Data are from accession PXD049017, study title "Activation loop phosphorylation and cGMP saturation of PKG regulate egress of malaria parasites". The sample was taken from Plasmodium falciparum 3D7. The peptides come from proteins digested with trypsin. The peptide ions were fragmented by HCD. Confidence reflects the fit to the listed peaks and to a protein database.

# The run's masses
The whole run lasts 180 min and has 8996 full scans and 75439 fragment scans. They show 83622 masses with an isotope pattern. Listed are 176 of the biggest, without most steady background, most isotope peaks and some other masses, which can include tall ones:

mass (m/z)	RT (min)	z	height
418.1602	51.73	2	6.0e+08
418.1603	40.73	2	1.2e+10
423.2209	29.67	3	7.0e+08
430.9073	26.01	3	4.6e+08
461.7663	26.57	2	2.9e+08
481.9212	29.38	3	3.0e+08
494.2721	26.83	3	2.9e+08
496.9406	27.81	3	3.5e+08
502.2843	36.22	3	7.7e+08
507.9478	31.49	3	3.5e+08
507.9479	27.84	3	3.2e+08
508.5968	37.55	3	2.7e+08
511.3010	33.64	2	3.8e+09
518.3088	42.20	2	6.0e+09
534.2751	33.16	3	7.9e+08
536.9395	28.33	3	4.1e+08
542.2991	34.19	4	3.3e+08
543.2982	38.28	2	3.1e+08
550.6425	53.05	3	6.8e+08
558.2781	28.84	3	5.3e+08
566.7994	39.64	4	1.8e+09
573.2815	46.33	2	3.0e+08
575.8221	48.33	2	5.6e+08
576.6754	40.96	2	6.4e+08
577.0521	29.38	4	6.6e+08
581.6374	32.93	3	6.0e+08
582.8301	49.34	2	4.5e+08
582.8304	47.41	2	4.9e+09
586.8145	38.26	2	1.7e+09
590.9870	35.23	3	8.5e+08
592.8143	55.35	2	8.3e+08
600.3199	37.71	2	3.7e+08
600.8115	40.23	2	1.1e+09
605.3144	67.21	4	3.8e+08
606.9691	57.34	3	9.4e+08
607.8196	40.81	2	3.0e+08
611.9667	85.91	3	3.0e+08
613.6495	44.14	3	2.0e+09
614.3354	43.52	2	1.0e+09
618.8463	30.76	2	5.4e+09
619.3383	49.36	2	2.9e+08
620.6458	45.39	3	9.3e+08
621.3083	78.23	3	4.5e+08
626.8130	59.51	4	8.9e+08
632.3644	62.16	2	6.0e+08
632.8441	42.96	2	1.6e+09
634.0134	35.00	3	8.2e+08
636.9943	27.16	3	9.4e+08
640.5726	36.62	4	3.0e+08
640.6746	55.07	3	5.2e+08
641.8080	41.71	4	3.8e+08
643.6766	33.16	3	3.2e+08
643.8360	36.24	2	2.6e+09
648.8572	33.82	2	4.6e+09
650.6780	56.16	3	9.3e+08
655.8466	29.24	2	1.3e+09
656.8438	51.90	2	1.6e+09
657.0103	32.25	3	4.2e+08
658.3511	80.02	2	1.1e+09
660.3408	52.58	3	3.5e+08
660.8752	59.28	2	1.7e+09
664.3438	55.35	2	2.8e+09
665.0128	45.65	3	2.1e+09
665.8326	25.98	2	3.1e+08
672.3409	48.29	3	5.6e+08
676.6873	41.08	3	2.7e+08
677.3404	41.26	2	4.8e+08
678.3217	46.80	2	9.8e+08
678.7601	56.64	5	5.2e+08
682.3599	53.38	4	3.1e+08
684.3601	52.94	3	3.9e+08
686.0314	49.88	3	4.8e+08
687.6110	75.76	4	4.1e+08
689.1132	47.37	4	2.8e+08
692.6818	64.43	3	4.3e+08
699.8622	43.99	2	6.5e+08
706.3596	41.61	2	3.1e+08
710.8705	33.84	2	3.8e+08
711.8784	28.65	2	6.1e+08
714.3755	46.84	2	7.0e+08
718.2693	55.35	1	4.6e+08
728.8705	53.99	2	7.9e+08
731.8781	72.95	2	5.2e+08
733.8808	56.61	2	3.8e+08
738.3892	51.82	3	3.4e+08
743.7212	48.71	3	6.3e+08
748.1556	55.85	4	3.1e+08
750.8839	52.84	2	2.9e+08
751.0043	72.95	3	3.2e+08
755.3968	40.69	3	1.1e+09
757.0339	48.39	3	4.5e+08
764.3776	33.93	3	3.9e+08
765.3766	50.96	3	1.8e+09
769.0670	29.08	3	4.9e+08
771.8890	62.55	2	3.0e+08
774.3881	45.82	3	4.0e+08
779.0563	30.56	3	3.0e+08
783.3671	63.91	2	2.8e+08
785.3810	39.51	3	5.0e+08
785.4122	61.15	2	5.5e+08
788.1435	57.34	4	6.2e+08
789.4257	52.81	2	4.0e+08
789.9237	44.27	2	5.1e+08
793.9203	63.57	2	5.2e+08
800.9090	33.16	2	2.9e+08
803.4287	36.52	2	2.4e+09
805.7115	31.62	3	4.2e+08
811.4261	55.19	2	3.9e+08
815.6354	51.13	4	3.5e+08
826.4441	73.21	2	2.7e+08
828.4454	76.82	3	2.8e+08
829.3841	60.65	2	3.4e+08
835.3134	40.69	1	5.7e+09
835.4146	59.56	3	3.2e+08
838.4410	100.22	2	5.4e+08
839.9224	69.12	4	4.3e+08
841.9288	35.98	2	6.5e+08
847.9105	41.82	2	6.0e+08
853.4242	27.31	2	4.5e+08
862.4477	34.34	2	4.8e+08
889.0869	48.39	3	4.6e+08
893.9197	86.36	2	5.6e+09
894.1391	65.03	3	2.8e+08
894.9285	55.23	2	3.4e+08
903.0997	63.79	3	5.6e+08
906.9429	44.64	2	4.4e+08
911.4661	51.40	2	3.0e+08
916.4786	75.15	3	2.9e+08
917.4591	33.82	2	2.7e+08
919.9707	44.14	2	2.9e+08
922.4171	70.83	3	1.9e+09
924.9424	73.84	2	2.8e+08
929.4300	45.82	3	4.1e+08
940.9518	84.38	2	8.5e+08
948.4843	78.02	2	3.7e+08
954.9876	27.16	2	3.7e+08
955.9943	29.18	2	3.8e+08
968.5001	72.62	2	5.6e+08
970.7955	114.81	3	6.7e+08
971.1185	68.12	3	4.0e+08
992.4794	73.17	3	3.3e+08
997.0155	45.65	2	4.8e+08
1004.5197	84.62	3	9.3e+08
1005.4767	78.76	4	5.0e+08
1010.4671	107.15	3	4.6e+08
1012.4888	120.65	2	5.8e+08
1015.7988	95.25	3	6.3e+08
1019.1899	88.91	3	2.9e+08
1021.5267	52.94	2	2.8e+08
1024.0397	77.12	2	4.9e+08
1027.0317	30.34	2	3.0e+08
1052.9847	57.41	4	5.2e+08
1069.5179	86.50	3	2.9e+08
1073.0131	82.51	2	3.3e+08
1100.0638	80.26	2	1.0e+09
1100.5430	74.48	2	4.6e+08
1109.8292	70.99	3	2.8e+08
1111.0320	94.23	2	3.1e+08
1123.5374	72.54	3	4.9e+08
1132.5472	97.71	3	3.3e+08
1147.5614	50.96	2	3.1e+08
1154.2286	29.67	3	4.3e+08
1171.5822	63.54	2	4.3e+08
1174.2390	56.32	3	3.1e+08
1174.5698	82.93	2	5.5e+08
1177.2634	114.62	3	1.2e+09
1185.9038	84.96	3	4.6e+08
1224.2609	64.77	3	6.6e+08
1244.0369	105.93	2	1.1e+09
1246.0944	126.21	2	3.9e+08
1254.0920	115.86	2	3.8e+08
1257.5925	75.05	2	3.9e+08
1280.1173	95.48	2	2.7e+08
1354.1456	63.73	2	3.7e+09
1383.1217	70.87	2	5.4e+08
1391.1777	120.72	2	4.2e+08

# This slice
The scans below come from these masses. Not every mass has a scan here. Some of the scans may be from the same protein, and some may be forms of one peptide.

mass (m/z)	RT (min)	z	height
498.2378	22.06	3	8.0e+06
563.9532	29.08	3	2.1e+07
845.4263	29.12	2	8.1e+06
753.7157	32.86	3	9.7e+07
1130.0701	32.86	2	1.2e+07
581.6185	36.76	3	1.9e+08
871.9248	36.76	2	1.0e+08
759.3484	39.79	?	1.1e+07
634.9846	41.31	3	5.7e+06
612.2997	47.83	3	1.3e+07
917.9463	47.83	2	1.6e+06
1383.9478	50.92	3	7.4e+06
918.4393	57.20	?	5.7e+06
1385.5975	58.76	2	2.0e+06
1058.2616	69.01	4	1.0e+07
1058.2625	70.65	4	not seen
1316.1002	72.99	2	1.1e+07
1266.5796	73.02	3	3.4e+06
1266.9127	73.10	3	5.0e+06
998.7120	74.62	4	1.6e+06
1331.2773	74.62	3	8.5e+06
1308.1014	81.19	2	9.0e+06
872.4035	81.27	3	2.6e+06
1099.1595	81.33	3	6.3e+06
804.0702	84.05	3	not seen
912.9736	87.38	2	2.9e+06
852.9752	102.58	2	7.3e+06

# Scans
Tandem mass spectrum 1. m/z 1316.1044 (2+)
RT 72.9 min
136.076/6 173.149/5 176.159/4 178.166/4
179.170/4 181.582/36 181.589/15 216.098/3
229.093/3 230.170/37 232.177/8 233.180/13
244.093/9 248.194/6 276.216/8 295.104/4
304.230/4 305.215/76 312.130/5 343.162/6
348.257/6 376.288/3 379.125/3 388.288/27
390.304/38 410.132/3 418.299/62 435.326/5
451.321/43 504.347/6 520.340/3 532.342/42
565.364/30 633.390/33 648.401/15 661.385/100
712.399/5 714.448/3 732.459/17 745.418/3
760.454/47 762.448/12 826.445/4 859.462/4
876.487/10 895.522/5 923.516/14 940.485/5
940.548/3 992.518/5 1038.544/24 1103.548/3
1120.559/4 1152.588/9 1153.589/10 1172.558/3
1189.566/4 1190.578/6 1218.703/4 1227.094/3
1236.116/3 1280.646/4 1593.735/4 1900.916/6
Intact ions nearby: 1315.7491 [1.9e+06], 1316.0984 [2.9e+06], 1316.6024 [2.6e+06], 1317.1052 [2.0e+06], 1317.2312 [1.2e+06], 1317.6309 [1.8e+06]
Putative IDs:
- (tmtpro)-LNEVYDNQS(ph)EDNNM(ox)NK(tmtpro), 99%
Source protein: Ras-related protein Rab-11B (PF3D7_1340700, C0H5G2)
Ions assigned:
y1	451.321
y2	565.364
y3	712.399
y4	826.445
y5	940.485
b1	418.299
b2	532.342
b3	661.385
b4	760.454
b5	923.516
b6	1038.544
b7	1152.588
b8	1280.646
y3-CH4SO	648.401
y4-CH4SO	762.448
y5-CH4SO	876.487
y7-CH4SO	1120.559
b11-H3PO4	1593.735
a1	390.304
a2	504.347
a3	633.390
a4	732.459
a5	895.522
internal NE-CO	216.098
internal NN	229.093
internal NE	244.093
internal NEV	343.162
imm Y	136.076
cleaved tag	305.215
b7 iso1	1153.589

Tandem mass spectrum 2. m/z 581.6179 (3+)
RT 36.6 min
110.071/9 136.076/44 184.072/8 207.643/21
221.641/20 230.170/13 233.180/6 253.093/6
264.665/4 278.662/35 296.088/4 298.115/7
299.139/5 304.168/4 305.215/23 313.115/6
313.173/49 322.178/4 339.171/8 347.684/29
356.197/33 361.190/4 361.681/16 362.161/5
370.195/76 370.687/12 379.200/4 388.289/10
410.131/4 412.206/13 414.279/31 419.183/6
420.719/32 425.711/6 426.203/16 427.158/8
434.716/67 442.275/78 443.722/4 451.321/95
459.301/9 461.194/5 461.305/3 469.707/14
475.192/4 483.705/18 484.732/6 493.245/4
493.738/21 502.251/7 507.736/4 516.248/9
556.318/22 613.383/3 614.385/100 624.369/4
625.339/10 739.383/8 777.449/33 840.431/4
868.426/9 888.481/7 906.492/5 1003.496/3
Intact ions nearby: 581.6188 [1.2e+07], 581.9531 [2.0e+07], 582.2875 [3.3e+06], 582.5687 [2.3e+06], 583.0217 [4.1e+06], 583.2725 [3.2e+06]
Putative IDs:
- (tmtpro)-HNS(ph)NEYYK(tmtpro), 99%
Source protein: Uncharacterized protein (PF3D7_0814500, Q8IAY2)
Ions assigned:
y1	451.321
y2	614.385
y3	777.449
y4	906.492
b1	442.275
b1²⁺	221.641
b2	556.318
b2²⁺	278.662
b3²⁺	362.161
b4²⁺	419.183
b5²⁺	483.705
y4-H2O	888.481
b3-H3PO4	625.339
b3-H3PO4²⁺	313.173
b4-H3PO4	739.383
b4-H3PO4²⁺	370.195
b5-H3PO4	868.426
b5-H3PO4²⁺	434.716
b5-NH3²⁺	475.192
b6-H3PO4²⁺	516.248
a1	414.279
imm H	110.071
imm Y	136.076
cleaved tag	305.215

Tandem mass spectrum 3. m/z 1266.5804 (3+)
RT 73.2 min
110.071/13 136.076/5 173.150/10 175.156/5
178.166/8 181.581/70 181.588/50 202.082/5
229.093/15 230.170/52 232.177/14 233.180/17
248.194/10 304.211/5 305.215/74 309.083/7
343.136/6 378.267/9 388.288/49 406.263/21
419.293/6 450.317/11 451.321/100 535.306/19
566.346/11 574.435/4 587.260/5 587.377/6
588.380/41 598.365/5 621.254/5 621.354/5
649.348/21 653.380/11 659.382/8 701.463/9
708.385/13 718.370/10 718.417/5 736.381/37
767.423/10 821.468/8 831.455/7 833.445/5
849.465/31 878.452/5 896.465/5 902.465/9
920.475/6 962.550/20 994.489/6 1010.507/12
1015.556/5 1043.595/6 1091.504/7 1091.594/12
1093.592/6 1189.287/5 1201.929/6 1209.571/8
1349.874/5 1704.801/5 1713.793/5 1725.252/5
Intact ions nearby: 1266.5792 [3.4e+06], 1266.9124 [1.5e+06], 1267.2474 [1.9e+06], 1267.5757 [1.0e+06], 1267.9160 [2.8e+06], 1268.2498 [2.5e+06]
Putative IDs:
- (tmtpro)-TENSLLENNS(ph)NENK(tmtpro)S(ph)ETDNENSDK(tmtpro), 45%
- (tmtpro)-TENSLLENNS(ph)NENK(tmtpro)SET(ph)DNENSDK(tmtpro), 30%
- (tmtpro)-TENSLLENNSNENK(tmtpro)S(ph)ET(ph)DNENSDK(tmtpro), 25%
Same sequence; the site is what is uncertain.
Source protein: Tetratricopeptide repeat protein, putative (PF3D7_1241900, Q8I510)
Ions assigned under the best match:
y1	451.321
y2	566.346
y3	653.380
y4	767.423
y5	896.465
y6	1010.507
b1	406.263
b2	535.306
b3	649.348
b4	736.381
b5	849.465
b6	962.550
b7	1091.594
y5-H2O	878.452
b4-H2O	718.370
b5-H2O	831.455
a1	378.267
a3	621.354
a4	708.385
a5	821.468
cleaved tag	305.215

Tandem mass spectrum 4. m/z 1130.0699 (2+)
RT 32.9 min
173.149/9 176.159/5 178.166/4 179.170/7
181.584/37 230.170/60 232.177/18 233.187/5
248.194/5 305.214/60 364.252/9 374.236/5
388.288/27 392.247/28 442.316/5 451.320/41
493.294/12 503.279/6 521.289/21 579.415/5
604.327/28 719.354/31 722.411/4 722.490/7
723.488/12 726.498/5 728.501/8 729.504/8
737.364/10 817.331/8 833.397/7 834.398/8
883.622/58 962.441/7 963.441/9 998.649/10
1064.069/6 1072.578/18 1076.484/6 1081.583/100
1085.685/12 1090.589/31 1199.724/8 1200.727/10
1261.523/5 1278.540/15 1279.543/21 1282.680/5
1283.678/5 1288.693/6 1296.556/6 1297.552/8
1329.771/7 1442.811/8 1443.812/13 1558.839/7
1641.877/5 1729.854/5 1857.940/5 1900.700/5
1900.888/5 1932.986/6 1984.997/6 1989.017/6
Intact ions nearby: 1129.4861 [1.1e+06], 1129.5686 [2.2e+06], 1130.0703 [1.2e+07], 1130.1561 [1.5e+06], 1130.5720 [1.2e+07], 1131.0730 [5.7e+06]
Putative IDs:
- (tmtpro)-SET(ph)DNENSDK(tmtpro)K(tmtpro), 99%
Source protein: Tetratricopeptide repeat protein, putative (PF3D7_1241900, Q8I510)
Ions assigned:
y1	451.320
y2	883.622
y3	998.649
y4	1085.685
y5	1199.724
y7	1442.811
b1	392.247
b2	521.289
b4	817.331
b2-H2O	503.279
b3-H3PO4	604.327
b4-H3PO4	719.354
b5-H3PO4	833.397
b6-H3PO4	962.441
b7-H3PO4	1076.484
b9-H3PO4	1278.540
a1	364.252
a2	493.294
cleaved tag	305.214
y5 iso1	1200.727
b9-H3PO4 iso1	1279.543
y7 iso1	1443.812

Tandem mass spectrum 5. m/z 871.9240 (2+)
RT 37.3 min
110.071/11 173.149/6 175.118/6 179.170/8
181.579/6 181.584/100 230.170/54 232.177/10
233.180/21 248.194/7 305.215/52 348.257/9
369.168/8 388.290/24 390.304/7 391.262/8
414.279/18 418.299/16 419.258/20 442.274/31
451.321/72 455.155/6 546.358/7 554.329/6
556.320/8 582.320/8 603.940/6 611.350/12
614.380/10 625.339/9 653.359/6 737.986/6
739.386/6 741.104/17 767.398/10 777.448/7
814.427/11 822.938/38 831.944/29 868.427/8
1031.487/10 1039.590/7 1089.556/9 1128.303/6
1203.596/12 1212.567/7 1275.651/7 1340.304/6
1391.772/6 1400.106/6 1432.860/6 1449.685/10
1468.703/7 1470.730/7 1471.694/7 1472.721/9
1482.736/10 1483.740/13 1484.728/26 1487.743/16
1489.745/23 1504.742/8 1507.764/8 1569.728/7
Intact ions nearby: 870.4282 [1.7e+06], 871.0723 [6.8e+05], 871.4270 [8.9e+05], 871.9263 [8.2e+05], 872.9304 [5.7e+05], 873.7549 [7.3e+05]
The same neutral mass as scan 2, at another charge. Recurring here: scan 2's b1, b2, y1, y2 and y3.
Putative IDs:
- (tmtpro)-HNS(ph)NEYYK(tmtpro), 99%
Source protein: Uncharacterized protein (PF3D7_0814500, Q8IAY2)
Ions assigned:
y1	451.321
y2	614.380
y3	777.448
b1	442.274
b2	556.320
y6-H3PO4	1089.556
y7-H3PO4	1203.596
b3-H3PO4	625.339
b4-H3PO4	739.386
b5-H3PO4	868.427
b6-H3PO4	1031.487
a1	414.279
p-H3PO4²⁺	822.938
imm H	110.071
cleaved tag	305.215

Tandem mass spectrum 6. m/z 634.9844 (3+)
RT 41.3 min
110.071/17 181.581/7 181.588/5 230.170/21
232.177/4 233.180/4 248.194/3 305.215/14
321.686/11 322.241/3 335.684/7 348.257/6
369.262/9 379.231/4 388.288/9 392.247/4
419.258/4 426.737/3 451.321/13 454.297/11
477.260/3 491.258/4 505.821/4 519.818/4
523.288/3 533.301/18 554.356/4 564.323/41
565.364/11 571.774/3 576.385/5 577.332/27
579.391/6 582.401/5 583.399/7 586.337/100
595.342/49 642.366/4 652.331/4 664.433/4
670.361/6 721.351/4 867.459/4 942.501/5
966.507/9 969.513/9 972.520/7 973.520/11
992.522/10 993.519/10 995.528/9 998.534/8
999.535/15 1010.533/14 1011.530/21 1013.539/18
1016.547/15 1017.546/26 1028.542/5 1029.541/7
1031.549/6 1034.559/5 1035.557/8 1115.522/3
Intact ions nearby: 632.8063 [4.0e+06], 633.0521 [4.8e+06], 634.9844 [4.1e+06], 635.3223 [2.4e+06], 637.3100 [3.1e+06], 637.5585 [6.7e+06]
Putative IDs:
- (tmtpro)-NNHLS(ph)EC(cam)VNK(tmtpro), 90%
Source protein: Tetratricopeptide repeat protein, putative (PF3D7_1241900, Q8I510)
Ions assigned:
y1	451.321
y2	565.364
y3	664.433
y5²⁺	477.260
b1	419.258
b2	533.301
b3	670.361
b3²⁺	335.684
b5-H3PO4²⁺	426.737
b6-H3PO4²⁺	491.258
a3	642.366
imm H	110.071
cleaved tag	305.215

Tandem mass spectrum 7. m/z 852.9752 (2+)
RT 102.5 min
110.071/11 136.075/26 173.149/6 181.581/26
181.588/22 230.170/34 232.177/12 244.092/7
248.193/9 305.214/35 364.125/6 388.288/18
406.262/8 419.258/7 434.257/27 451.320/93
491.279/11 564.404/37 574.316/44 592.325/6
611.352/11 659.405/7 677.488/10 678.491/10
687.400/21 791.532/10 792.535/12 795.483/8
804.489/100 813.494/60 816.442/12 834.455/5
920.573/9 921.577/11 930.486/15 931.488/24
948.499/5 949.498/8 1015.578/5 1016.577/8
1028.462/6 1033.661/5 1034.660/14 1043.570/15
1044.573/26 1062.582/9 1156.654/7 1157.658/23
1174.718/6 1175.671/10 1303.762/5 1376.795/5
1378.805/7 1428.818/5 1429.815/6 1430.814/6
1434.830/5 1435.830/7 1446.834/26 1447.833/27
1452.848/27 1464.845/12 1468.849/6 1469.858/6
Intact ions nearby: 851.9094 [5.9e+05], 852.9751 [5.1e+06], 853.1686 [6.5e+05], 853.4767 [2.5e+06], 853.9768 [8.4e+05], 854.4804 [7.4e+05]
Putative IDs:
- (tmtpro)-EGT(ph)IENILK(tmtpro), 99%
Source protein: WD repeat-containing protein 26, putative (PF3D7_0518600, Q8I3S4)
Ions assigned:
y1	451.320
y2	564.404
y3	677.488
y4	791.532
y5	920.573
y6	1033.661
b1	434.257
b2	491.279
b6	1028.462
b3-H3PO4	574.316
b4-H3PO4	687.400
b5-H3PO4	816.442
b6-H3PO4	930.486
b7-H3PO4	1043.570
b8-H3PO4	1156.654
a1	406.262
cleaved tag	305.214

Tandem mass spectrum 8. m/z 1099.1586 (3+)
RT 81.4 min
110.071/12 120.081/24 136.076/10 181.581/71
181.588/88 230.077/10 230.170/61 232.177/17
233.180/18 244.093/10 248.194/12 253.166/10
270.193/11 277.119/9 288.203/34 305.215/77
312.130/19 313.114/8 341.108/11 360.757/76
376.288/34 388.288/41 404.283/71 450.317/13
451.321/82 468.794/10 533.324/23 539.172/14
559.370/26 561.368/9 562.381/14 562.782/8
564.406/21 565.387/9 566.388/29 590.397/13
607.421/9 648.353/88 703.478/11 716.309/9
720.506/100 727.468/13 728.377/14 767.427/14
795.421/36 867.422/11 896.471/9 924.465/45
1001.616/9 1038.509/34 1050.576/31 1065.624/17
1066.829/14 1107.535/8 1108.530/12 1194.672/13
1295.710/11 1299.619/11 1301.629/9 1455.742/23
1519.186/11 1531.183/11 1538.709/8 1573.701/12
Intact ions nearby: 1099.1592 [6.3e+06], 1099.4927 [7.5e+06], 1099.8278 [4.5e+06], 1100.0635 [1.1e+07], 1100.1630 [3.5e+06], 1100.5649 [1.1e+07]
Putative IDs:
- (tmtpro)-VEDFENS(ph)QNDYDC(cam)TEETDIRK(tmtpro), 95%
Source protein: WD repeat-containing protein 70, putative (PF3D7_1033500, Q8IJ73)
Ions assigned:
y1	451.321
y2	607.421
y3	720.506
y3²⁺	360.757
y5²⁺	468.794
y6	1065.624
y7	1194.672
y8	1295.710
y9	1455.742
y9²⁺	728.377
y11²⁺	867.422
b1	404.283
b2	533.324
b3	648.353
b4	795.421
b5	924.465
b6	1038.509
y2-NH3	590.397
y3-NH3	703.478
b7-H3PO4	1107.535
a1	376.288
a4	767.427
a5	896.471
internal ND	230.077
internal EN	244.093
internal IR	270.193
internal FE	277.119
imm F	120.081
imm Y	136.076
cleaved tag	305.215

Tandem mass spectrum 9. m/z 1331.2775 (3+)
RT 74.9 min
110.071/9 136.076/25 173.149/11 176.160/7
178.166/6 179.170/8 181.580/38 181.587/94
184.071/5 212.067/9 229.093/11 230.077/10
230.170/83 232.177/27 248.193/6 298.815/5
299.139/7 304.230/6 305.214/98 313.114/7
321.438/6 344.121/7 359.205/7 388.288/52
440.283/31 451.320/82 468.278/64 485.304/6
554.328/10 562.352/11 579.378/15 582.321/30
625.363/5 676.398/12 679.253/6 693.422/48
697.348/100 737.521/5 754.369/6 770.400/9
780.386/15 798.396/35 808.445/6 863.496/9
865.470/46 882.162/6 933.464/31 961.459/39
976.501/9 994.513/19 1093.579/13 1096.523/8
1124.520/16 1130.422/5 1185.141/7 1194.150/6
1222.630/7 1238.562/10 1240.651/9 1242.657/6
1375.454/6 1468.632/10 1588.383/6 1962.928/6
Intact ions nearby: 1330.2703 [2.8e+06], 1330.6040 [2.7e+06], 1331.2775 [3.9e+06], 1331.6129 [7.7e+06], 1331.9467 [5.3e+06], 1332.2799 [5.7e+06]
Putative IDs:
- (tmtpro)-YNDTYYNNDNNNNNS(ph)DK(tmtpro)FVEGDNQK(tmtpro), 99%
Source protein: Tetratricopeptide repeat protein, putative (PF3D7_1241900, Q8I510)
Ions assigned:
y1	451.320
y2	579.378
y3	693.422
y4	808.445
y5	865.470
y6	994.513
y7	1093.579
y8	1240.651
b1	468.278
b2	582.321
b3	697.348
b4	798.396
b5	961.459
b6	1124.520
b7	1238.562
y2-NH3	562.352
y3-NH3	676.398
y6-H2O	976.501
y8-H2O	1222.630
b4-H2O	780.386
a1	440.283
a2	554.328
a4	770.400
a5	933.464
a6	1096.523
internal NN	229.093
internal ND	230.077
internal NND	344.121
imm Y	136.076
cleaved tag	305.214

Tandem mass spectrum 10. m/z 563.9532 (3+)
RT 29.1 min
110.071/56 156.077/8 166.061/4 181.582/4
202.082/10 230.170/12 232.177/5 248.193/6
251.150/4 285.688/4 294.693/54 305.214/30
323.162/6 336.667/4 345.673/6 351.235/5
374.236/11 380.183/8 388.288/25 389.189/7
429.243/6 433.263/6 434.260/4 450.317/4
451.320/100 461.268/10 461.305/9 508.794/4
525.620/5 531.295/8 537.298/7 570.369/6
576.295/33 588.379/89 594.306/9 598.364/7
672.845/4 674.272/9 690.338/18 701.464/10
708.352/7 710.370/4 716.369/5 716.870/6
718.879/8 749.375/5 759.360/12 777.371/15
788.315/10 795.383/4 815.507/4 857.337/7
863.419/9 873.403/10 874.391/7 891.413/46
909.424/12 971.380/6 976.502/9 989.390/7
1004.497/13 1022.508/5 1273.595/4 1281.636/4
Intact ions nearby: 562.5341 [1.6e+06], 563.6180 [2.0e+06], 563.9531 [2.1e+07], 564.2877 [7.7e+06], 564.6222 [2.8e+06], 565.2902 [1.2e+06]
Putative IDs:
- (tmtpro)-S(ph)SDNSNIHK(tmtpro), 85%
- (tmtpro)-SS(ph)DNSNIHK(tmtpro), 10%
Same sequence; the site is what is uncertain.
Source protein: Uncharacterized protein (PF3D7_0814500, Q8IAY2)
Ions assigned under the best match:
y1	451.320
y2	588.379
y2²⁺	294.693
y3	701.464
y3²⁺	351.235
y4	815.507
y6²⁺	508.794
b3	674.272
b4	788.315
b6	989.390
y2-H2O	570.369
b2-H3PO4	461.268
b3-H3PO4	576.295
b4-H3PO4	690.338
b5-H3PO4	777.371
b5-H2O	857.337
b6-H3PO4	891.413
b6-H2O	971.380
b7-H3PO4	1004.497
p-H3PO4³⁺	531.295
internal NS	202.082
internal IH	251.150
imm H	110.071
cleaved tag	305.214

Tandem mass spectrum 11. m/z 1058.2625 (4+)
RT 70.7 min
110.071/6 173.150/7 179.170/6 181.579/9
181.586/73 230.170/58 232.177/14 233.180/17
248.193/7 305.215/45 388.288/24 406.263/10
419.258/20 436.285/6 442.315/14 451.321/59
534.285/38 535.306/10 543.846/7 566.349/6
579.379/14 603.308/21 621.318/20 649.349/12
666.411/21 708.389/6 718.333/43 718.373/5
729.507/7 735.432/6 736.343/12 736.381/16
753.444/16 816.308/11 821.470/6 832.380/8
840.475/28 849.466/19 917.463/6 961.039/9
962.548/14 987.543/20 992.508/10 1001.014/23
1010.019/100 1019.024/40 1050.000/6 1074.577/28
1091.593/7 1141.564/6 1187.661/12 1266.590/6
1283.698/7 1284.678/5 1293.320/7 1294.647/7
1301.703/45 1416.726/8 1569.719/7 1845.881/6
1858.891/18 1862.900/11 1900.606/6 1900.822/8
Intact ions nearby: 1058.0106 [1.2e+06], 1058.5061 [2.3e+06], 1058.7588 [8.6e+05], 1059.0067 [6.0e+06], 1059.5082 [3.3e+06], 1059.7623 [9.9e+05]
Putative IDs:
- (tmtpro)-TENSLLENNS(ph)NENK(tmtpro)S(ph)ETDNENSDK(tmtpro)K(tmtpro), 25%
- (tmtpro)-TENSLLENNS(ph)NENK(tmtpro)SETDNENS(ph)DK(tmtpro)K(tmtpro), 15%
- (tmtpro)-TENSLLENNS(ph)NENK(tmtpro)SET(ph)DNENSDK(tmtpro)K(tmtpro), 15%
- (tmtpro)-TENSLLENNSNENK(tmtpro)S(ph)ETDNENS(ph)DK(tmtpro)K(tmtpro), 15%
- something else, 30%
Same sequence; the site is what is uncertain.
Source protein: Tetratricopeptide repeat protein, putative (PF3D7_1241900, Q8I510), if the peptide is right
Ions assigned under the best match:
y1	451.321
y2²⁺	442.315
b1	406.263
b2	535.306
b3	649.349
b4	736.381
b5	849.466
b6	962.548
b7	1091.593
b4-H2O	718.373
a4	708.389
a5	821.470
cleaved tag	305.215

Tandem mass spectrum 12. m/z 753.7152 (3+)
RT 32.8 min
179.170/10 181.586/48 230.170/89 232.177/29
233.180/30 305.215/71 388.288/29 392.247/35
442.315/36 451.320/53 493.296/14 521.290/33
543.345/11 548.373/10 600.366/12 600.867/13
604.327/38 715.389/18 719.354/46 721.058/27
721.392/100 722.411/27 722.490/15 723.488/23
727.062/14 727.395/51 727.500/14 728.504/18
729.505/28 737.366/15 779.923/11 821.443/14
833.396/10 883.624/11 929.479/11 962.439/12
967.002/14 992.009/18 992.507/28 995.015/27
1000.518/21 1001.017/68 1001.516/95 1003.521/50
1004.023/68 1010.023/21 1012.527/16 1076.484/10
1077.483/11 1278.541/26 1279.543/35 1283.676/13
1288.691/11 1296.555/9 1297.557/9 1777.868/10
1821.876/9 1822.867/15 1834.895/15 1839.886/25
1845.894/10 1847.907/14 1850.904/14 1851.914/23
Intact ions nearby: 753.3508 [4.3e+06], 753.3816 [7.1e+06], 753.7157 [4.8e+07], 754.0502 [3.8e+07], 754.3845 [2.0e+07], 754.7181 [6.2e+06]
The same neutral mass as scan 4, at another charge and at about the same time. The peaks in common include that scan's b1, b2, y1 and y2.
Putative IDs:
- (tmtpro)-SET(ph)DNENSDK(tmtpro)K(tmtpro), 99%
Source protein: Tetratricopeptide repeat protein, putative (PF3D7_1241900, Q8I510)
Ions assigned:
y1	451.320
y2	883.624
y2²⁺	442.315
y4²⁺	543.345
y5²⁺	600.366
b1	392.247
b2	521.290
b3-H3PO4	604.327
b4-H3PO4	719.354
b5-H3PO4	833.396
b6-H3PO4	962.439
b7-H3PO4	1076.484
b9-H3PO4	1278.541
a2	493.296
p-H3PO4³⁺	721.058
cleaved tag	305.215
y5²⁺ iso1	600.867
b7-H3PO4 iso1	1077.483
b9-H3PO4 iso1	1279.543

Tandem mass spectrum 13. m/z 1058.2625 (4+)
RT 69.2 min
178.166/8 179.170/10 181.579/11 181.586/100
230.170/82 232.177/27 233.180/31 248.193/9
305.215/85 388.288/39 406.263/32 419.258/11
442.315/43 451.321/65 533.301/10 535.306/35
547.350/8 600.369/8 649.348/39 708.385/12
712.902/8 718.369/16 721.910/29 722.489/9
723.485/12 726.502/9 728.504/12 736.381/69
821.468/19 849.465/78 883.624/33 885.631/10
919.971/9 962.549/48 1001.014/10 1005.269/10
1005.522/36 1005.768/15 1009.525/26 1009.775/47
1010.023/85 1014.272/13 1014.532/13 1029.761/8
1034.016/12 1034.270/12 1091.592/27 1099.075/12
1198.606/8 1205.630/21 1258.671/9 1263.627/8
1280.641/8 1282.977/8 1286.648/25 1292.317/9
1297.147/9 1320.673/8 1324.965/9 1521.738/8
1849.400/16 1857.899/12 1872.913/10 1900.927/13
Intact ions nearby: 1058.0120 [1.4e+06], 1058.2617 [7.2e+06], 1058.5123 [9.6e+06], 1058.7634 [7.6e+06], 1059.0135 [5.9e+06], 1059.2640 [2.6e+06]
Against scan 12, this peptide measures about 1970.90 Da heavier. Shared peaks include that scan's y1, y2, y2²⁺ and y5²⁺.
Putative IDs:
- (tmtpro)-TENSLLENNS(ph)NENK(tmtpro)S(ph)ETDNENSDK(tmtpro)K(tmtpro), 50%
- (tmtpro)-TENSLLENNS(ph)NENK(tmtpro)SET(ph)DNENSDK(tmtpro)K(tmtpro), 25%
- (tmtpro)-TENSLLENNSNENK(tmtpro)S(ph)ET(ph)DNENSDK(tmtpro)K(tmtpro), 20%
Same sequence; the site is what is uncertain.
Source protein: Tetratricopeptide repeat protein, putative (PF3D7_1241900, Q8I510)
Ions assigned under the best match:
y1	451.321
y2	883.624
y2²⁺	442.315
y5²⁺	600.369
y7²⁺	721.910
b1	406.263
b2	535.306
b3	649.348
b4	736.381
b5	849.465
b6	962.549
b7	1091.592
b8	1205.630
y7-H2O²⁺	712.902
b4-H2O	718.369
a4	708.385
a5	821.468
cleaved tag	305.215

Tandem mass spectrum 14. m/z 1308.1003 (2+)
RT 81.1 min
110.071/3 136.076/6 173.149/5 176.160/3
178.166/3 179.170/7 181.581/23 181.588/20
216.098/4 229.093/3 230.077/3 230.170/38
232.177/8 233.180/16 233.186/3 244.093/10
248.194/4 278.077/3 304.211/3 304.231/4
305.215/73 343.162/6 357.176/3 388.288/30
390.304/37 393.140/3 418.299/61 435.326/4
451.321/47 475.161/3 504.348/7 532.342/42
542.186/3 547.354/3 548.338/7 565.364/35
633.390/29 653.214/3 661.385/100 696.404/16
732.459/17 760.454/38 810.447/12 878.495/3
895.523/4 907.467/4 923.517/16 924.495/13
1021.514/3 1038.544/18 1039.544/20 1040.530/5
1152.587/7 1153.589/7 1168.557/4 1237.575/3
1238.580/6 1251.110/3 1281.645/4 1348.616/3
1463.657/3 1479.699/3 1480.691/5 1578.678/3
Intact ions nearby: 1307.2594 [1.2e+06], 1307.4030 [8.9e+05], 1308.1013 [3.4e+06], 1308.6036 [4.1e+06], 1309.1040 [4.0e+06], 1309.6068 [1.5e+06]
Against scan 1, this peptide measures about 16.01 Da lighter. Recurring here: that scan's b2, b3, b4, b5, b6, b7, y1 and y2. Moved by the same mass: that scan's y3 to 696.404, y4 to 810.447, y5 to 924.495.
Putative IDs:
- (tmtpro)-LNEVYDNQS(ph)EDNNMNK(tmtpro), 99%
Source protein: Ras-related protein Rab-11B (PF3D7_1340700, C0H5G2)
Ions assigned:
y1	451.321
y2	565.364
y3	696.404
y4	810.447
y5	924.495
y7	1168.557
b1	418.299
b2	532.342
b3	661.385
b4	760.454
b5	923.517
b6	1038.544
b7	1152.587
y2-H2O	547.354
y2-NH3	548.338
y5-NH3	907.467
y8-H3PO4	1237.575
b6-NH3	1021.514
a1	390.304
a2	504.348
a3	633.390
a4	732.459
a5	895.523
internal NE-CO	216.098
internal NN	229.093
internal DN	230.077
internal NE	244.093
internal NEV	343.162
internal YDN	393.140
internal DNNM	475.161
imm Y	136.076
cleaved tag	305.215
b6 iso1	1039.544
b7 iso1	1153.589

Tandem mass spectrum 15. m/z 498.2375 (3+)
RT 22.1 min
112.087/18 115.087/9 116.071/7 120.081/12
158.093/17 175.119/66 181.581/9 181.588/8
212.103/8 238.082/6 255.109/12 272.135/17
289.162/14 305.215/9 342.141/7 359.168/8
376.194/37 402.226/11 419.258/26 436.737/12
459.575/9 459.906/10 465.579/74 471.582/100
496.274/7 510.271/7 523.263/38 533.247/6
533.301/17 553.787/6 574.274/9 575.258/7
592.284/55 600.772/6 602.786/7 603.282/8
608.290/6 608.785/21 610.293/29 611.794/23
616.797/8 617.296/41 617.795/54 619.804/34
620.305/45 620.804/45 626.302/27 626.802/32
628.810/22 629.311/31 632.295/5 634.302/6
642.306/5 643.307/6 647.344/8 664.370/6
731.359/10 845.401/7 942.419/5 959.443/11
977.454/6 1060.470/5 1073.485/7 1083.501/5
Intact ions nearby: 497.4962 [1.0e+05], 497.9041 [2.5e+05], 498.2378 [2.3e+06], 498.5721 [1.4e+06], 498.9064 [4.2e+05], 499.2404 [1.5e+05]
Putative IDs:
- (tmtpro)-NNNRS(ph)FSNR, 99%
Source protein: Ras-related protein Rab-11B (PF3D7_1340700, C0H5G2)
Ions assigned:
y1	175.119
y2	289.162
y3	376.194
y4	523.263
b1	419.258
b2	533.301
b3	647.344
b4²⁺	402.226
y1-NH3	158.093
y2-NH3	272.135
y3-NH3	359.168
y5-H3PO4	592.284
b5-H3PO4²⁺	436.737
b6-H3PO4²⁺	510.271
b7-H3PO4²⁺	553.787
p-H3PO4³⁺	465.579
imm R-NH3	112.087
imm F	120.081
cleaved tag	305.215

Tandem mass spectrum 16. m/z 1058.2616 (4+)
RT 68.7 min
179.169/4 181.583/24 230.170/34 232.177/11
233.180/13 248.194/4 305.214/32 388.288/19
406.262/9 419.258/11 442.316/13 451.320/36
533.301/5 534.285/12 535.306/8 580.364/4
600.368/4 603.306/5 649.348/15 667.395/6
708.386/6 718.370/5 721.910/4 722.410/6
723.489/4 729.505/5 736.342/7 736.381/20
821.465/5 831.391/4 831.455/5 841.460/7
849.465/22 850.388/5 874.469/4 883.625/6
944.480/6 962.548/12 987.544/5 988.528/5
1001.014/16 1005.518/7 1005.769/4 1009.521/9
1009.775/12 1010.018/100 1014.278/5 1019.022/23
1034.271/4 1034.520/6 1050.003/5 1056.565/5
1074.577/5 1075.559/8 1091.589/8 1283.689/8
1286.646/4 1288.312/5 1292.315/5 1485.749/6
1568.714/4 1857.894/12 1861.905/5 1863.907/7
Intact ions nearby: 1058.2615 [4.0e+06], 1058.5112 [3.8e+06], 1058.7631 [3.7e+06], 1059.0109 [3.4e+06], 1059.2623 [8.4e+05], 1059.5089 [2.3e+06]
Putative IDs:
- (tmtpro)-TENSLLENNS(ph)NENK(tmtpro)S(ph)ETDNENSDK(tmtpro)K(tmtpro), 45%
- (tmtpro)-TENSLLENNS(ph)NENK(tmtpro)SET(ph)DNENSDK(tmtpro)K(tmtpro), 20%
- (tmtpro)-TENSLLENNSNENK(tmtpro)S(ph)ET(ph)DNENSDK(tmtpro)K(tmtpro), 20%
Same sequence; the site is what is uncertain.
Source protein: Tetratricopeptide repeat protein, putative (PF3D7_1241900, Q8I510)
Ions assigned under the best match:
y1	451.320
y2	883.625
y2²⁺	442.316
y5²⁺	600.368
y7²⁺	721.910
b1	406.262
b2	535.306
b3	649.348
b4	736.381
b5	849.465
b6	962.548
b7	1091.589
y24-H3PO4²⁺	1863.907
b4-H2O	718.370
b5-H2O	831.455
a4	708.386
a5	821.465
cleaved tag	305.214
y7²⁺ iso1	722.410

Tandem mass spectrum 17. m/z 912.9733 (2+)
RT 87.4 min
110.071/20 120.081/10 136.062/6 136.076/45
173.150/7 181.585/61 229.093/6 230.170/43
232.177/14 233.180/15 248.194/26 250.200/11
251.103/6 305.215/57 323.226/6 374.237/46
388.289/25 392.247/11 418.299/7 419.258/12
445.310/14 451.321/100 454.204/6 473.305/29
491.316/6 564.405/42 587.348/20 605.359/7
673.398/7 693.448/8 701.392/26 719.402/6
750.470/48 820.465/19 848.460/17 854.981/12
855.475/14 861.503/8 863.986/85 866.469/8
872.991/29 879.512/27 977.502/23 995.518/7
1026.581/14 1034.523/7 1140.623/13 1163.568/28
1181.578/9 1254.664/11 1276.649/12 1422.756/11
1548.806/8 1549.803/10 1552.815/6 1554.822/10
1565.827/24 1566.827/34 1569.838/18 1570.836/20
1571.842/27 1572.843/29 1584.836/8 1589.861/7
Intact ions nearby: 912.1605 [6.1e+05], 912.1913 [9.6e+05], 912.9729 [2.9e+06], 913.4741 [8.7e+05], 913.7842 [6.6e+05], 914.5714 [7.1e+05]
Putative IDs:
- (tmtpro)-S(ph)VNNFEGELK(tmtpro), 99%
Source protein: Tetratricopeptide repeat protein, putative (PF3D7_1241900, Q8I510)
Ions assigned:
y1	451.321
y2	564.405
y3	693.448
y4	750.470
y5	879.512
y6	1026.581
y7	1140.623
y8	1254.664
y5-H2O	861.503
b2-H3PO4	473.305
b3-H3PO4	587.348
b4-H3PO4	701.392
b5-H3PO4	848.460
b6-H3PO4	977.502
b7-H3PO4	1034.523
b8-H3PO4	1163.568
b9-H3PO4	1276.649
p-H3PO4²⁺	863.986
internal NN	229.093
imm F	120.081
cleaved tag	305.215

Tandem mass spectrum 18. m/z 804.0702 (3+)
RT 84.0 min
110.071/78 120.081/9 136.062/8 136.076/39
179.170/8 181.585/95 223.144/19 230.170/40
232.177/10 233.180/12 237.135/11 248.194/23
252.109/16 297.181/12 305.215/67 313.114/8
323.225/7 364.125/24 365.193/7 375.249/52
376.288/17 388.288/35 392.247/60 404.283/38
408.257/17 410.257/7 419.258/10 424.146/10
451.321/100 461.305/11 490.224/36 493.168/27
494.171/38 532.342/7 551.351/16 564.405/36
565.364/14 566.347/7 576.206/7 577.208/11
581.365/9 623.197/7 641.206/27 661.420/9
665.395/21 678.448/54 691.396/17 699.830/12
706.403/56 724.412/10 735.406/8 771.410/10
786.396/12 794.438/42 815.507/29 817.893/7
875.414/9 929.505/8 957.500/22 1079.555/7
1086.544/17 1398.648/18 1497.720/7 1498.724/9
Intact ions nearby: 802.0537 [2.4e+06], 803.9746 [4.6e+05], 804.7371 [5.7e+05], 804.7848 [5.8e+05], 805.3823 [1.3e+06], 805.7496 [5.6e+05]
Putative IDs:
- (tmtpro)-VFNEYET(ph)NDVHNIK(tmtpro), 99%
Source protein: SNARE protein, putative (PF3D7_1303200.1, Q8IET3)
Ions assigned:
y1	451.321
y2	564.405
y3	678.448
y4	815.507
y4²⁺	408.257
b1	404.283
b2	551.351
b3	665.395
b4	794.438
b5	957.500
b6	1086.544
y3-NH3	661.420
b9-H3PO4	1398.648
b10-H3PO4	1497.720
b11-H3PO4²⁺	817.893
a1	376.288
a5	929.505
p-H3PO4³⁺	771.410
internal HNI	365.193
imm H	110.071
imm F	120.081
imm Y	136.076
cleaved tag	305.215
b10-H3PO4 iso1	1498.724

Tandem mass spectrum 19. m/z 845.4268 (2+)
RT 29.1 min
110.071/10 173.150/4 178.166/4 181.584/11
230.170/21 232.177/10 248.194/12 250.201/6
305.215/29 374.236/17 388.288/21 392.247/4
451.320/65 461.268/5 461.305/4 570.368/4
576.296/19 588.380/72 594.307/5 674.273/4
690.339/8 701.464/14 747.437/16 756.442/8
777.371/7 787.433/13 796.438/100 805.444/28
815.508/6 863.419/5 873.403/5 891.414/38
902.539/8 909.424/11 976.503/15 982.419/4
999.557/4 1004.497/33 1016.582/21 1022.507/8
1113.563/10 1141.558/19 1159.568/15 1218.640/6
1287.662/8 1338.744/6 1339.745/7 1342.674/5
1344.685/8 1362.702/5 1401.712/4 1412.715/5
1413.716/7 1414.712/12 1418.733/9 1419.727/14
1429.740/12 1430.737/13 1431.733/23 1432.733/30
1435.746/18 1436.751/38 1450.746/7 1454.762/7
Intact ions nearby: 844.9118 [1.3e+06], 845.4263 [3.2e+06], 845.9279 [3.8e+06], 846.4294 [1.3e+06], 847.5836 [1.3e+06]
Same neutral mass as scan 10, in a different charge state and at about the same time. Shared peaks include that scan's b3, y1, y2, y3 and y4.
Putative IDs:
- (tmtpro)-S(ph)SDNSNIHK(tmtpro), 85%
- (tmtpro)-SS(ph)DNSNIHK(tmtpro), 15%
Same sequence; the site is what is uncertain.
Source protein: Uncharacterized protein (PF3D7_0814500, Q8IAY2)
Ions assigned under the best match:
y1	451.320
y2	588.380
y3	701.464
y4	815.508
y5	902.539
y6	1016.582
y8	1218.640
b3	674.273
y2-H2O	570.368
y6-NH3	999.557
b2-H3PO4	461.268
b3-H3PO4	576.296
b4-H3PO4	690.339
b5-H3PO4	777.371
b6-H3PO4	891.414
b7-H3PO4	1004.497
b8-H3PO4	1141.558
p-H3PO4²⁺	796.438
imm H	110.071
cleaved tag	305.215

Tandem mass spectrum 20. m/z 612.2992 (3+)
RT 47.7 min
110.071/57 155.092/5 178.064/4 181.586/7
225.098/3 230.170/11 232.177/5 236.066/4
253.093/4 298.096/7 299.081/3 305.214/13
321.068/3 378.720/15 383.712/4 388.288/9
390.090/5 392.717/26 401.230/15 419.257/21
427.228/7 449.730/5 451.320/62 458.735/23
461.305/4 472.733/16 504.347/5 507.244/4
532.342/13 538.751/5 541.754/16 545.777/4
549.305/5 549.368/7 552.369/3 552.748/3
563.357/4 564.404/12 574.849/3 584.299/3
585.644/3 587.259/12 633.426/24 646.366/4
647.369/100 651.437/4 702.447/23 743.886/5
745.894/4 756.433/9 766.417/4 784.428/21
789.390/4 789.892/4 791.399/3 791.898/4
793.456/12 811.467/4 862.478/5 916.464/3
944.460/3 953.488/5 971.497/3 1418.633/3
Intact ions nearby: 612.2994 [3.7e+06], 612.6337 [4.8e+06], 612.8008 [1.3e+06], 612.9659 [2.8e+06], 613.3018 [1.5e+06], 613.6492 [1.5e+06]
Putative IDs:
- (tmtpro)-NLDHC(cam)C(cam)S(ph)IK(tmtpro), 99%
Source protein: MerC domain-containing protein, putative (PF3D7_0523900, C0H4G1)
Ions assigned:
y1	451.320
y2	564.404
b1	419.257
b2	532.342
b3	647.369
b4	784.428
b4²⁺	392.717
b5	944.460
b5²⁺	472.733
b6²⁺	552.748
y3-H3PO4	633.426
y4-H3PO4	793.456
y5-H3PO4	953.488
y6-H3PO4²⁺	545.777
b4-H2O	766.417
b4-H2O²⁺	383.712
b7-H3PO4²⁺	587.259
a2	504.347
a4	756.433
a5	916.464
internal DH-CO	225.098
internal DH	253.093
internal HC(cam)	298.096
internal C(cam)C(cam)	321.068
imm H	110.071
cleaved tag	305.214

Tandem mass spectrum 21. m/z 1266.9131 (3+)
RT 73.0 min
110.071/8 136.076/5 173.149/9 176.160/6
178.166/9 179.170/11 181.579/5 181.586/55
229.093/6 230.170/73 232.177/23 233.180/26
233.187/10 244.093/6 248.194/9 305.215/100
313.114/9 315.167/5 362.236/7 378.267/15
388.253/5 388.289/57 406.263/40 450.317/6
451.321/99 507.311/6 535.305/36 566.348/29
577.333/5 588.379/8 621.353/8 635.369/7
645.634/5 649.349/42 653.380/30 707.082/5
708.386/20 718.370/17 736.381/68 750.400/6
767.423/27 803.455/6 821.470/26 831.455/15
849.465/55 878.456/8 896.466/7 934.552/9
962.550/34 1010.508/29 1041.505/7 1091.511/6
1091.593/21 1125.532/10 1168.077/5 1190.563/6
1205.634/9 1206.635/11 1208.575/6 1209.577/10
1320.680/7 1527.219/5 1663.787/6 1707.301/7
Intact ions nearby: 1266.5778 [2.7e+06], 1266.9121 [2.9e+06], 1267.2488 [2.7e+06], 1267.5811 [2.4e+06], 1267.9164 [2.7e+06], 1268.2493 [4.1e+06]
Putative IDs:
- (tmtpro)-TENSLLENNS(ph)NENK(tmtpro)SET(ph)DNENSDK(tmtpro) as its M+1 isotope, 45%
- (tmtpro)-TENSLLENNSNENK(tmtpro)S(ph)ET(ph)DNENSDK(tmtpro) as its M+1 isotope, 30%
- (tmtpro)-TENSLLENNS(ph)NENK(tmtpro)S(ph)ETDNENSDK(tmtpro) as its M+1 isotope, 15%
Same sequence; the site is what is uncertain.
Source protein: Tetratricopeptide repeat protein, putative (PF3D7_1241900, Q8I510)
Ions assigned under the best match:
y1	451.321
y2	566.348
y3	653.380
y4	767.423
y5	896.466
y6	1010.508
y7	1125.532
b1	406.263
b2	535.305
b3	649.349
b4	736.381
b5	849.465
b6	962.550
b7	1091.593
b8	1205.634
y3-H2O	635.369
y4-NH3	750.400
y5-H2O	878.456
y8-H3PO4	1208.575
b4-H2O	718.370
b5-H2O	831.455
a1	378.267
a2	507.311
a3	621.353
a4	708.386
a5	821.470
a6	934.552
internal NN	229.093
internal EN	244.093
internal NSL	315.167
cleaved tag	305.215
b8 iso1	1206.635
y8-H3PO4 iso1	1209.577

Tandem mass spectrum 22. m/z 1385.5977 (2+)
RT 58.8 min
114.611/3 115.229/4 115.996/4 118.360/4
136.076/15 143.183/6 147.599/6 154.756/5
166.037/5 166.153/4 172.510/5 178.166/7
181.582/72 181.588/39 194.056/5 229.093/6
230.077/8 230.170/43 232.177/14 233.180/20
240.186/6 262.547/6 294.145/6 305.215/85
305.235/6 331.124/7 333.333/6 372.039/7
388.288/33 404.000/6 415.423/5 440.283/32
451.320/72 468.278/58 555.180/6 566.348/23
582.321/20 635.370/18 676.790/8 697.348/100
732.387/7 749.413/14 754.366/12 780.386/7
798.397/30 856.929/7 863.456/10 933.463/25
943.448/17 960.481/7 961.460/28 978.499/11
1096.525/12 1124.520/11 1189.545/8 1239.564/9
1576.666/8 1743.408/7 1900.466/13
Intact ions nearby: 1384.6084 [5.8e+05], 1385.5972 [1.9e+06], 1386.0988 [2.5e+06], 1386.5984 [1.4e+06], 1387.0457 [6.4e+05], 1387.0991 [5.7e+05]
Against scan 9, this peptide measures about 1221.63 Da lighter. Shared peaks include that scan's b1, b2, b3, b4, b5, b6 and y1.
Putative IDs:
- (tmtpro)-YNDTYYNNDNNNNNS(ph)DK(tmtpro), 99%
Source protein: Tetratricopeptide repeat protein, putative (PF3D7_1241900, Q8I510)
Ions assigned:
y1	451.320
y2	566.348
b1	468.278
b2	582.321
b3	697.348
b4	798.397
b5	961.460
b6	1124.520
y3-H3PO4	635.370
y4-H3PO4	749.413
y5-H3PO4	863.456
b4-H2O	780.386
b5-H2O	943.448
a1	440.283
a5	933.463
a6	1096.525
internal NN	229.093
internal ND	230.077
internal NDT	331.124
imm Y	136.076
cleaved tag	305.215

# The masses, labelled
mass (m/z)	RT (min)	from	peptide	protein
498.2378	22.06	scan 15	(tmtpro)-NNNRS(ph)FSNR	Ras-related protein Rab-11B (C0H5G2)
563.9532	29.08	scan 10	(tmtpro)-S(ph)SDNSNIHK(tmtpro) (site uncertain)	Uncharacterized protein (Q8IAY2)
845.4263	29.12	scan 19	(tmtpro)-S(ph)SDNSNIHK(tmtpro) (site uncertain)	Uncharacterized protein (Q8IAY2)
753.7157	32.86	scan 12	(tmtpro)-SET(ph)DNENSDK(tmtpro)K(tmtpro)	Tetratricopeptide repeat protein, putative (Q8I510)
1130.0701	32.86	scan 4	(tmtpro)-SET(ph)DNENSDK(tmtpro)K(tmtpro)	Tetratricopeptide repeat protein, putative (Q8I510)
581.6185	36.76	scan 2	(tmtpro)-HNS(ph)NEYYK(tmtpro)	Uncharacterized protein (Q8IAY2)
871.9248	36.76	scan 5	(tmtpro)-HNS(ph)NEYYK(tmtpro)	Uncharacterized protein (Q8IAY2)
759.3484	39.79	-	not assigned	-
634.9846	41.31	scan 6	(tmtpro)-NNHLS(ph)EC(cam)VNK(tmtpro)	Tetratricopeptide repeat protein, putative (Q8I510)
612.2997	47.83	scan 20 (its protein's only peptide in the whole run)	(tmtpro)-NLDHC(cam)C(cam)S(ph)IK(tmtpro)	MerC domain-containing protein, putative (C0H4G1) (rests on one peptide)
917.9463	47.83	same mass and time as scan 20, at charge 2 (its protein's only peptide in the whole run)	(tmtpro)-NLDHC(cam)C(cam)S(ph)IK(tmtpro)	MerC domain-containing protein, putative (C0H4G1) (rests on one peptide)
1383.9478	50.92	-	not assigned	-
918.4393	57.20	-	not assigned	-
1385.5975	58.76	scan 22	(tmtpro)-YNDTYYNNDNNNNNS(ph)DK(tmtpro)	Tetratricopeptide repeat protein, putative (Q8I510)
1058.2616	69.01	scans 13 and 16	(tmtpro)-TENSLLENNS(ph)NENK(tmtpro)S(ph)ETDNENSDK(tmtpro)K(tmtpro) (site uncertain)	Tetratricopeptide repeat protein, putative (Q8I510)
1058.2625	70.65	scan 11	(tmtpro)-TENSLLENNS(ph)NENK(tmtpro)S(ph)ETDNENSDK(tmtpro)K(tmtpro) (only a guess)	Tetratricopeptide repeat protein, putative (Q8I510), if the peptide is right
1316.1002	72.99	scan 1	(tmtpro)-LNEVYDNQS(ph)EDNNM(ox)NK(tmtpro)	Ras-related protein Rab-11B (C0H5G2)
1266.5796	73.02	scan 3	(tmtpro)-TENSLLENNS(ph)NENK(tmtpro)S(ph)ETDNENSDK(tmtpro) (site uncertain)	Tetratricopeptide repeat protein, putative (Q8I510)
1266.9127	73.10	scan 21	(tmtpro)-TENSLLENNS(ph)NENK(tmtpro)SET(ph)DNENSDK(tmtpro) as its M+1 isotope (site uncertain)	Tetratricopeptide repeat protein, putative (Q8I510)
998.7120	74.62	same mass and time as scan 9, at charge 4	(tmtpro)-YNDTYYNNDNNNNNS(ph)DK(tmtpro)FVEGDNQK(tmtpro)	Tetratricopeptide repeat protein, putative (Q8I510)
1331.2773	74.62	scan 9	(tmtpro)-YNDTYYNNDNNNNNS(ph)DK(tmtpro)FVEGDNQK(tmtpro)	Tetratricopeptide repeat protein, putative (Q8I510)
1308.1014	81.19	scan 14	(tmtpro)-LNEVYDNQS(ph)EDNNMNK(tmtpro)	Ras-related protein Rab-11B (C0H5G2)
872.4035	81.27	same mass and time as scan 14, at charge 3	(tmtpro)-LNEVYDNQS(ph)EDNNMNK(tmtpro)	Ras-related protein Rab-11B (C0H5G2)
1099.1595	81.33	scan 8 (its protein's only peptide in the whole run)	(tmtpro)-VEDFENS(ph)QNDYDC(cam)TEETDIRK(tmtpro)	WD repeat-containing protein 70, putative (Q8IJ73) (rests on one peptide)
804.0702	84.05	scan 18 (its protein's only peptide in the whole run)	(tmtpro)-VFNEYET(ph)NDVHNIK(tmtpro)	SNARE protein, putative (Q8IET3) (rests on one peptide)
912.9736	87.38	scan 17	(tmtpro)-S(ph)VNNFEGELK(tmtpro)	Tetratricopeptide repeat protein, putative (Q8I510)
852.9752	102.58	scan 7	(tmtpro)-EGT(ph)IENILK(tmtpro)	WD repeat-containing protein 26, putative (Q8I3S4)

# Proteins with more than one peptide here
- Scans 1, 14 and 15: 2 peptides of Ras-related protein Rab-11B (PF3D7_1340700, C0H5G2). These scans cover residues 182-190 and 210-225 of its 229 residues.
- Scans 2, 5, 10 and 19: 2 peptides of Uncharacterized protein (PF3D7_0814500, Q8IAY2). These scans cover residues 669-676 and 688-696 of its 758 residues.
- Scans 3, 4, 6, 9, 12, 13, 16, 17, 21 and 22: 7 peptides of Tetratricopeptide repeat protein, putative (PF3D7_1241900, Q8I510). These scans cover residues 133-142, 174-198, 342-351 and 469-493 of its 676 residues. Scan 11 may belong here too.